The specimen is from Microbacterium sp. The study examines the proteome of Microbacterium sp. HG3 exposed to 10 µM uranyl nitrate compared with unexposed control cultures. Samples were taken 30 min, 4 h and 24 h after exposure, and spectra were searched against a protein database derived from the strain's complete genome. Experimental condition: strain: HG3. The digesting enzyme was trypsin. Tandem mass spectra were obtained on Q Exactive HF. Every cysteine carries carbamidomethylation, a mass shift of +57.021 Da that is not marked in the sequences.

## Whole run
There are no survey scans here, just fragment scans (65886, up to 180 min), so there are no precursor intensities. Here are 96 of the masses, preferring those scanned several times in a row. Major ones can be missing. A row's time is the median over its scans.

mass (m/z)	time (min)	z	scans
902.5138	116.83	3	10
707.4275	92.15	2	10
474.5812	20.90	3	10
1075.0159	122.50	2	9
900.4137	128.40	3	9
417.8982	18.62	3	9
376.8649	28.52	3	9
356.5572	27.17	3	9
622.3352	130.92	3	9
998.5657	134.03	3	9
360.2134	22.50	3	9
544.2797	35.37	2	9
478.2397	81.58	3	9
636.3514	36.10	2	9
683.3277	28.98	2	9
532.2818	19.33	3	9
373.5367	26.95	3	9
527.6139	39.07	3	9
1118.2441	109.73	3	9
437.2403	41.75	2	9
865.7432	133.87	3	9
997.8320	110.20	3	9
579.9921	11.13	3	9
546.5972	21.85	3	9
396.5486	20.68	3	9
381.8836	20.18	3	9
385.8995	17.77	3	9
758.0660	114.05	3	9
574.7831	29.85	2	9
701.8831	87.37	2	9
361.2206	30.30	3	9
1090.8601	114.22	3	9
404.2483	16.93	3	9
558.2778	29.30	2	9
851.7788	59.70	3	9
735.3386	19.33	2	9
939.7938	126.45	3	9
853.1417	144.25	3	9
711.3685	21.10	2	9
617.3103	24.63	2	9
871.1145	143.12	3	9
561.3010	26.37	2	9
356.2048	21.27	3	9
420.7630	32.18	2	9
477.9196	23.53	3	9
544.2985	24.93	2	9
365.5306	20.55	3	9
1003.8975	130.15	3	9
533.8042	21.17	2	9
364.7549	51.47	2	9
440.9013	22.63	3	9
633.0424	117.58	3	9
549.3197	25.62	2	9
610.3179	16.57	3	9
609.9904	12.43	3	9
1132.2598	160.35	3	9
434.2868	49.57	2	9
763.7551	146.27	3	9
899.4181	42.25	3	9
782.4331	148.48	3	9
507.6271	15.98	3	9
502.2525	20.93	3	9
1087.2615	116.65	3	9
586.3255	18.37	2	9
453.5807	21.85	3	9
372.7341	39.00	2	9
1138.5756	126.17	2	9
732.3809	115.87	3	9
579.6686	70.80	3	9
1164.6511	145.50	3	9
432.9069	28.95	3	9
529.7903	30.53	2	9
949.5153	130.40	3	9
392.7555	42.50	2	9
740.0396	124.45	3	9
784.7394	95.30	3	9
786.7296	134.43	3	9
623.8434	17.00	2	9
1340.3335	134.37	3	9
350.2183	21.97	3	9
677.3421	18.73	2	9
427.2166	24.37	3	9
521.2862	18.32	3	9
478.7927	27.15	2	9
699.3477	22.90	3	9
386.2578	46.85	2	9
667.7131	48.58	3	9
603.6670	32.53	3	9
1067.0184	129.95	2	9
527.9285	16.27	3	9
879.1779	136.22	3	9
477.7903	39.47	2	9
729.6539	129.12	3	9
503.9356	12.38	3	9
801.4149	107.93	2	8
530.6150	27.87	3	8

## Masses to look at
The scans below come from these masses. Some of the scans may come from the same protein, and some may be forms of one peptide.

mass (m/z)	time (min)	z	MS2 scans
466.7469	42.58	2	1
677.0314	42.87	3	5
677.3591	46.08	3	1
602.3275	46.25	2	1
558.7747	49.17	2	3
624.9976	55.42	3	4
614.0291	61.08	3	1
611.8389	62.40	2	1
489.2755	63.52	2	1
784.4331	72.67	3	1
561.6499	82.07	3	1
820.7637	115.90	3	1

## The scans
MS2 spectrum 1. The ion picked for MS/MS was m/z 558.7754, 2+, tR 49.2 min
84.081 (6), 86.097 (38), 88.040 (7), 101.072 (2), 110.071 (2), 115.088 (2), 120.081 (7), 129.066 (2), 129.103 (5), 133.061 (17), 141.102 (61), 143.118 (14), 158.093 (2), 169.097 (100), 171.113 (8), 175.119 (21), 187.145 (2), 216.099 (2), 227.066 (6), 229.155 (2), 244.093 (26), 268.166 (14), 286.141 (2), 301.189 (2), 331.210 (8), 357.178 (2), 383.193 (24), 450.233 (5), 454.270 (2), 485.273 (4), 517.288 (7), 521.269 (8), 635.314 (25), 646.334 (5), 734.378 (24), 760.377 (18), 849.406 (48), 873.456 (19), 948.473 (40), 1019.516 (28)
Call: DQLNEWGVR [99%]
Source protein: Isoprenyl transferase (PWF71_07220, A0AAJ5VDY4, Microbacterium maritypicum)
Fragment assignments: 175.119: y1 +R | 331.210: y3 +GV | 517.288: y4 +W | 646.334: y5 +E | 760.377: y6 +N | 873.456: y7 +L | 244.093: b2 +DQ | 357.178: b3 +L | 158.093: y1-NH3 | 227.066: b2-NH3 | 88.040: a1 | 216.099: a2 | 86.097: immonium L/I | 101.072: immonium Q

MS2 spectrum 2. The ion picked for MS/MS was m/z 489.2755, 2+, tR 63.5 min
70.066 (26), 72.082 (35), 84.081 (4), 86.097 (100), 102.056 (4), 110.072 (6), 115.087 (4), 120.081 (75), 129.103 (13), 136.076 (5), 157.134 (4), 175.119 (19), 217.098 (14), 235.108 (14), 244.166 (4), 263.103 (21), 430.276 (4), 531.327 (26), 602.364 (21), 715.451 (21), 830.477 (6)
Call: FDLATAIAR [90%]; else FDLAATLAR [5%]
Source protein: Glycogen debranching protein GlgX (glgX, A0ACD4B1J9, Microbacterium maritypicum)
Fragment assignments, assuming the first: 175.119: y1 +R | 430.276: y4 +AIA | 531.327: y5 +T | 602.364: y6 +A | 715.451: y7 +L | 830.477: y8 +D | 263.103: b2 +FD | 235.108: a2 | 86.097: immonium L/I | 120.081: immonium F

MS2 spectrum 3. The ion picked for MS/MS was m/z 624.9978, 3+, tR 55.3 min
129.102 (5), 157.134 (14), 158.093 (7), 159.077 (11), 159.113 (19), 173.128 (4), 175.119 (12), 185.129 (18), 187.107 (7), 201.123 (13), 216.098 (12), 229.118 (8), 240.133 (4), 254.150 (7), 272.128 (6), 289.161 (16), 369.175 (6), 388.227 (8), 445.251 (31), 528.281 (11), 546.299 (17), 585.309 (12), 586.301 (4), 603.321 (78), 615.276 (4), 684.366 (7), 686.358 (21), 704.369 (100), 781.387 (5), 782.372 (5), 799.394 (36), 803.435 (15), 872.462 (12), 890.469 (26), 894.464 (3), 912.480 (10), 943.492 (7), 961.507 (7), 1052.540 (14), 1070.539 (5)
Call: LASQQGVDLASVTGTGVGGR [99%]
Source protein: Dihydrolipoamide acetyltransferase component of pyruvate dehydrogenase complex (MLI01_19820, A0A4Y4BAF7, Microbacterium maritypicum)
Fragment assignments: 175.119: y1 +R | 289.161: y3 +GG | 388.227: y4 +V | 445.251: y5 +G | 546.299: y6 +T | 603.321: y7 +G | 704.369: y8 +T | 803.435: y9 +V | 890.469: y10 +S | 961.507: y11 +A | 185.129: b2 +LA | 528.281: b5 +SQQ | 684.366: b7 +GV | 799.394: b8 +D | 912.480: b9 +L | 1070.539: b11 +AS | 158.093: y1-NH3 | 586.301: y7-NH3 | 686.358: y8-H2O | 872.462: y10-H2O | 943.492: y11-H2O | 254.150: b3-H2O | 781.387: b8-H2O | 782.372: b8-NH3 | 894.464: b9-H2O | 1052.540: b11-H2O | 157.134: a2 | 159.077: internal AS | 159.113: internal SV-CO | 173.128: internal VT-CO | 187.107: internal SV | 201.123: internal VT | 216.098: internal SQ | 229.118: internal DL

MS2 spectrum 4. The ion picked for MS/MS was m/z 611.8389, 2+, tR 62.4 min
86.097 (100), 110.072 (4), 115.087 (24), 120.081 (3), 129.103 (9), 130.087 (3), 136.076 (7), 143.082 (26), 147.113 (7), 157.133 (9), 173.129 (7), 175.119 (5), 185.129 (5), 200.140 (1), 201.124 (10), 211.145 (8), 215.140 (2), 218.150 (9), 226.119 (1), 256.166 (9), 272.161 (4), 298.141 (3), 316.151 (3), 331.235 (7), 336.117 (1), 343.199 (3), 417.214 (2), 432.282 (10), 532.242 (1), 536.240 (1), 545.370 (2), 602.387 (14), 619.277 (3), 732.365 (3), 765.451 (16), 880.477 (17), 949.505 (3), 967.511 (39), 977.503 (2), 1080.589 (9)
Call: AALSDYGLTLAK [99%]
Fragment assignments: 147.113: y1 +K | 218.150: y2 +A | 331.235: y3 +L | 432.282: y4 +T | 545.370: y5 +L | 602.387: y6 +G | 765.451: y7 +Y | 880.477: y8 +D | 967.511: y9 +S | 1080.589: y10 +L | 143.082: b2 +AA | 256.166: b3 +L | 343.199: b4 +S | 129.103: y1-H2O | 130.087: y1-NH3 | 200.140: y2-H2O | 201.124: y2-NH3 | 949.505: y9-H2O | 115.087: a2 | 157.133: internal AL-CO | 185.129: internal AL | 215.140: internal LT | 272.161: internal ALS | 298.141: internal LSD-H2O | 316.151: internal LSD | 336.117: internal DYG | 86.097: immonium L/I | 136.076: immonium Y

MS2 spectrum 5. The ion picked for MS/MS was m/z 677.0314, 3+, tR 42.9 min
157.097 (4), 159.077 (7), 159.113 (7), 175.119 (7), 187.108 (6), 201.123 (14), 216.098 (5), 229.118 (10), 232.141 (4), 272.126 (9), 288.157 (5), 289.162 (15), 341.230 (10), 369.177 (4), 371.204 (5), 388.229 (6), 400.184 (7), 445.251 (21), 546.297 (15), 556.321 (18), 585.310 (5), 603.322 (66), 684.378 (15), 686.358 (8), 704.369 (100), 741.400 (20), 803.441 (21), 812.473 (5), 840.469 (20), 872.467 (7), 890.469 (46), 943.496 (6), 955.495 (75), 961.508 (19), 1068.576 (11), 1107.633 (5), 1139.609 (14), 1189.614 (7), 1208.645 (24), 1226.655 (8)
Against scan 3, this peptide measures about 156.10 Da heavier. Shared peaks include that scan's y4, y5, y6, y7, y8, y9, y10 and y11. Shifted by that mass: that scan's b2 to 341.230 (b3 here), b5 to 684.378 (b6 here), b7 to 840.469 (b8 here), b8 to 955.495 (b9 here), b9 to 1068.576 (b10 here).
Call: RLASQQGVDLASVTGTGVGGR [99%]
Source protein: Dihydrolipoamide acetyltransferase component of pyruvate dehydrogenase complex (MLI01_19820, A0A4Y4BAF7, Microbacterium maritypicum)
Fragment assignments: 175.119: y1 +R | 232.141: y2 +G | 289.162: y3 +G | 388.229: y4 +V | 445.251: y5 +G | 546.297: y6 +T | 603.322: y7 +G | 704.369: y8 +T | 803.441: y9 +V | 890.469: y10 +S | 961.508: y11 +A | 1189.614: y13 +DL | 341.230: b3 +RLA | 556.321: b5 +SQ | 684.378: b6 +Q | 741.400: b7 +G | 371.204: b7²⁺ | 840.469: b8 +V | 955.495: b9 +D | 1068.576: b10 +L | 1139.609: b11 +A | 1226.655: b12 +S | 585.310: y7-H2O | 686.358: y8-H2O | 872.467: y10-H2O | 943.496: y11-H2O | 1208.645: b12-H2O | 812.473: a8 | 157.097: internal GV | 159.077: internal AS | 159.113: internal SV-CO | 187.108: internal SV | 201.123: internal VT | 216.098: internal SQ | 229.118: internal DL | 272.126: internal GVD | 288.157: internal SVT | 400.184: internal QGVD

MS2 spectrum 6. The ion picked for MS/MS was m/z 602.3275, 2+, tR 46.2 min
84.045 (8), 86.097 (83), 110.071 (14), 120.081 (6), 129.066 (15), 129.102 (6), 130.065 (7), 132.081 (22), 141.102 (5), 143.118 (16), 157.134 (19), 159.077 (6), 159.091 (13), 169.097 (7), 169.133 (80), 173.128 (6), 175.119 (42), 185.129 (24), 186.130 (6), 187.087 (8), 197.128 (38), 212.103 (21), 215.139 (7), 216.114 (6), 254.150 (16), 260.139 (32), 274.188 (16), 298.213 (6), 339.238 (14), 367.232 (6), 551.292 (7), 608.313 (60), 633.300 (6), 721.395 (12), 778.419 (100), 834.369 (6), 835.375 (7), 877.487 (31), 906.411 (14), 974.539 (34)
Call: ASAPVGIGGFATR [99%]
Source protein: Glycogen debranching protein GlgX (glgX, A0ACD4B1J9, Microbacterium maritypicum)
Fragment assignments: 175.119: y1 +R | 551.292: y5 | 608.313: y6 +G | 721.395: y7 +I | 778.419: y8 +G | 877.487: y9 +V | 974.539: y10 +P | 159.077: b2 +AS | 212.103: b3-H2O | 141.102: internal AP-CO | 169.097: internal AP | 169.133: internal PV-CO | 197.128: internal PV | 254.150: internal PVG | 367.232: internal PVGI | 86.097: immonium L/I | 120.081: immonium F

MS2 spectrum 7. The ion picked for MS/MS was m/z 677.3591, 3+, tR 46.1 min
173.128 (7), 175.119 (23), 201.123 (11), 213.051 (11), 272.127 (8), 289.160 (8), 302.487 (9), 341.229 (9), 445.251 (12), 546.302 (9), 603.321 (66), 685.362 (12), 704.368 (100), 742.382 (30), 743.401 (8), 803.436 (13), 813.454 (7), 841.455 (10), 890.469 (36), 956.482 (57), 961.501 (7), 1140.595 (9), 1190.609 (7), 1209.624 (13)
Compared with scan 5, this peptide measures about 0.98 Da heavier. Shared peaks include scan 5's y3, y5, y6, y7, y8, y9, y10 and y11. Moved by the same mass: that scan's b6 to 685.362, b7 to 742.382, b8 to 841.455, b9 to 956.482, b11 to 1140.595.
Call: RLASQQ(deam)GVDLASVTGTGVGGR [50%]; else RLASQ(deam)QGVDLASVTGTGVGGR [45%]
Source protein: Dihydrolipoamide acetyltransferase component of pyruvate dehydrogenase complex (MLI01_19820, A0A4Y4BAF7, Microbacterium maritypicum)
Fragment assignments, assuming the first: 175.119: y1 +R | 289.160: y3 +GG | 445.251: y5 +GV | 546.302: y6 +T | 603.321: y7 +G | 704.368: y8 +T | 803.436: y9 +V | 890.469: y10 +S | 961.501: y11 +A | 341.229: b3 +RLA | 685.362: b6 +SQQ(deam) | 742.382: b7 +G | 841.455: b8 +V | 956.482: b9 +D | 1140.595: b11 +LA | 1209.624: b12-H2O | 813.454: a8 | 173.128: internal VT-CO | 201.123: internal VT

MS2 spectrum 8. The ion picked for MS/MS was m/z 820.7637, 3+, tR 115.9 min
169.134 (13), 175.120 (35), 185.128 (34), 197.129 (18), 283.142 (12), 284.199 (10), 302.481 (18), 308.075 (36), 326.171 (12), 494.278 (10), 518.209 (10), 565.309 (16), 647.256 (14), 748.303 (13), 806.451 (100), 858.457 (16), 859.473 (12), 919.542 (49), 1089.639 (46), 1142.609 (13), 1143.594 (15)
Call: no confident match

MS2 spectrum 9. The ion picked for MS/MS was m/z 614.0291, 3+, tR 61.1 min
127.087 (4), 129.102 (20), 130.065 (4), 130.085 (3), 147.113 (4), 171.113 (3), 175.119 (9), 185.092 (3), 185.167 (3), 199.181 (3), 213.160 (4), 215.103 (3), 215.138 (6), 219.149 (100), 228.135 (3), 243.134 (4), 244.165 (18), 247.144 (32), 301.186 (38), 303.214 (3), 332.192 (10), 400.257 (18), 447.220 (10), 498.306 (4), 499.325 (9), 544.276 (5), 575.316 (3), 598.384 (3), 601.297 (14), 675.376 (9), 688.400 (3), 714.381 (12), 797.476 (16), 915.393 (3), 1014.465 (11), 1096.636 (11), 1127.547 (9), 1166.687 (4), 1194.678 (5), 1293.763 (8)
Call: FVLEVRPVSNTVVVGPK [99%]
Source protein: tRNA-specific 2-thiouridylase MnmA (mnmA, A0AAJ5SE68, Microbacterium maritypicum)
Fragment assignments: 147.113: y1 +K | 244.165: y2 +P | 301.186: y3 +G | 400.257: y4 +V | 499.325: y5 +V | 1096.636: y11 | 797.476: y15²⁺ | 247.144: b2 +FV | 129.102: y1-H2O | 130.085: y1-NH3 | 219.149: a2 | 213.160: internal VL | 215.138: internal LE-CO | 243.134: internal LE | 498.306: internal LEVR

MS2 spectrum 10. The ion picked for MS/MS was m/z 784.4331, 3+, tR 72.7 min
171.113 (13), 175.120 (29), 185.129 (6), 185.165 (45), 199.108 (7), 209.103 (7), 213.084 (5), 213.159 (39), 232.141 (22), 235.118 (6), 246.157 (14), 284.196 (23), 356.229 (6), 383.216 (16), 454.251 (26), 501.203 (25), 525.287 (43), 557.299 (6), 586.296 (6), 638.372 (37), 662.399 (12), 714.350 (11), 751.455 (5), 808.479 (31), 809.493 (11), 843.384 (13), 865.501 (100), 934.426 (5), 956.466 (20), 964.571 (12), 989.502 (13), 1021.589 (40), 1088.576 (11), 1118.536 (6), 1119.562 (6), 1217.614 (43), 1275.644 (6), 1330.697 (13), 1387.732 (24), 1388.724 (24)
Call: VLAIGAHPDDVEIGVGGLLAAHAR [99%]
Source protein: Response regulator (PWF71_04550, A0AAJ6APU4, Microbacterium maritypicum)
Fragment assignments: 175.120: y1 +R | 246.157: y2 +A | 383.216: y3 +H | 454.251: y4 +A | 525.287: y5 +A | 638.372: y6 +L | 751.455: y7 +L | 808.479: y8 +G | 865.501: y9 +G | 964.571: y10 +V | 1021.589: y11 +G | 213.159: b2 +VL | 284.196: b3 +A | 662.399: b7 | 989.502: b10 +PDD | 1088.576: b11 +V | 1217.614: b12 +E | 1330.697: b13 +I | 1387.732: b14 +G | 185.165: a2 | 171.113: internal IG | 185.129: internal LA | 209.103: internal AH | 235.118: internal HP | 1388.724: b14 M+1

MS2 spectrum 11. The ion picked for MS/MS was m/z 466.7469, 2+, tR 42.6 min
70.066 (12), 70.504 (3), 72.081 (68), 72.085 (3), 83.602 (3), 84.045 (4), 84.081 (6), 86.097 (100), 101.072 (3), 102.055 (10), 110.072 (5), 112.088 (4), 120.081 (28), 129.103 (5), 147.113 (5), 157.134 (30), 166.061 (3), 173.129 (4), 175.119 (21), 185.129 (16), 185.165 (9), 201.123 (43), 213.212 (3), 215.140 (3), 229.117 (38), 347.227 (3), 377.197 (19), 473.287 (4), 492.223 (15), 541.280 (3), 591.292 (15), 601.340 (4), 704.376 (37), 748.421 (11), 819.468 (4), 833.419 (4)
Call: VELVDAMR [70%]; else VEIVDAMR [30%]
Source protein: Isoprenyl transferase (PWF71_07220, A0AAJ5VDY4, Microbacterium maritypicum)
Fragment assignments, assuming the first: 175.119: y1 +R | 377.197: y3 +AM | 492.223: y4 +D | 591.292: y5 +V | 704.376: y6 +L | 833.419: y7 +E | 229.117: b2 +VE | 201.123: a2 | 72.081: immonium V | 84.045: immonium E-H2O | 86.097: immonium L/I | 102.055: immonium E | 112.088: immonium R-NH3

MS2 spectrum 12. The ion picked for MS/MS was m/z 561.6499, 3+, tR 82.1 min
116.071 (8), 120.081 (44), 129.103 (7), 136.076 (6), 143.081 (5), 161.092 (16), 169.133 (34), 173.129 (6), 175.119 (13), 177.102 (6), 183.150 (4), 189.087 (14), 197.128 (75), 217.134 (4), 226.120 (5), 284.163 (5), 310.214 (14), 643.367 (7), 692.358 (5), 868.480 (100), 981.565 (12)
Call: TSIGFPVIPQFAHIR [90%]
Fragment assignments: 175.119: y1 +R | 643.367: y5 | 868.480: y7 +PQ | 981.565: y8 +I | 189.087: b2 +TS | 284.163: b3-H2O | 161.092: a2 | 169.133: internal PV-CO | 197.128: internal PV | 226.120: internal PQ | 310.214: internal PVI | 120.081: immonium F

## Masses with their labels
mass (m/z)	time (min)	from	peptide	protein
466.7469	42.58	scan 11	VELVDAMR (I or L uncertain)	Isoprenyl transferase (A0AAJ5VDY4)
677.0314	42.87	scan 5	RLASQQGVDLASVTGTGVGGR	Dihydrolipoamide acetyltransferase component of pyruvate dehydrogenase complex (A0A4Y4BAF7)
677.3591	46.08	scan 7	RLASQQ(deam)GVDLASVTGTGVGGR (site uncertain)	Dihydrolipoamide acetyltransferase component of pyruvate dehydrogenase complex (A0A4Y4BAF7)
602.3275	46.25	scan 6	ASAPVGIGGFATR	glgX
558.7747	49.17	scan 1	DQLNEWGVR	Isoprenyl transferase (A0AAJ5VDY4)
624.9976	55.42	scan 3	LASQQGVDLASVTGTGVGGR	Dihydrolipoamide acetyltransferase component of pyruvate dehydrogenase complex (A0A4Y4BAF7)
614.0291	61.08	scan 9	FVLEVRPVSNTVVVGPK	mnmA
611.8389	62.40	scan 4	AALSDYGLTLAK	-
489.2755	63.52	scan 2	FDLATAIAR	glgX
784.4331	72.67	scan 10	VLAIGAHPDDVEIGVGGLLAAHAR	Response regulator (A0AAJ6APU4)
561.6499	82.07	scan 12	TSIGFPVIPQFAHIR	-
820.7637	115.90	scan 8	not assigned	-

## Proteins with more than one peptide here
- Scans 1 and 11: 2 peptides of Isoprenyl transferase (PWF71_07220, A0AAJ5VDY4, Microbacterium maritypicum). These scans cover residues 111-119 and 162-169 of its 267 residues.
- Scans 2 and 6: 2 peptides of Glycogen debranching protein GlgX (glgX, A0ACD4B1J9, Microbacterium maritypicum). These scans cover residues 330-338 and 411-423 of its 690 residues.
- Scans 3, 5 and 7: 2 peptides of Dihydrolipoamide acetyltransferase component of pyruvate dehydrogenase complex (MLI01_19820, A0A4Y4BAF7, Microbacterium maritypicum). These scans cover residues 300-320 of its 588 residues.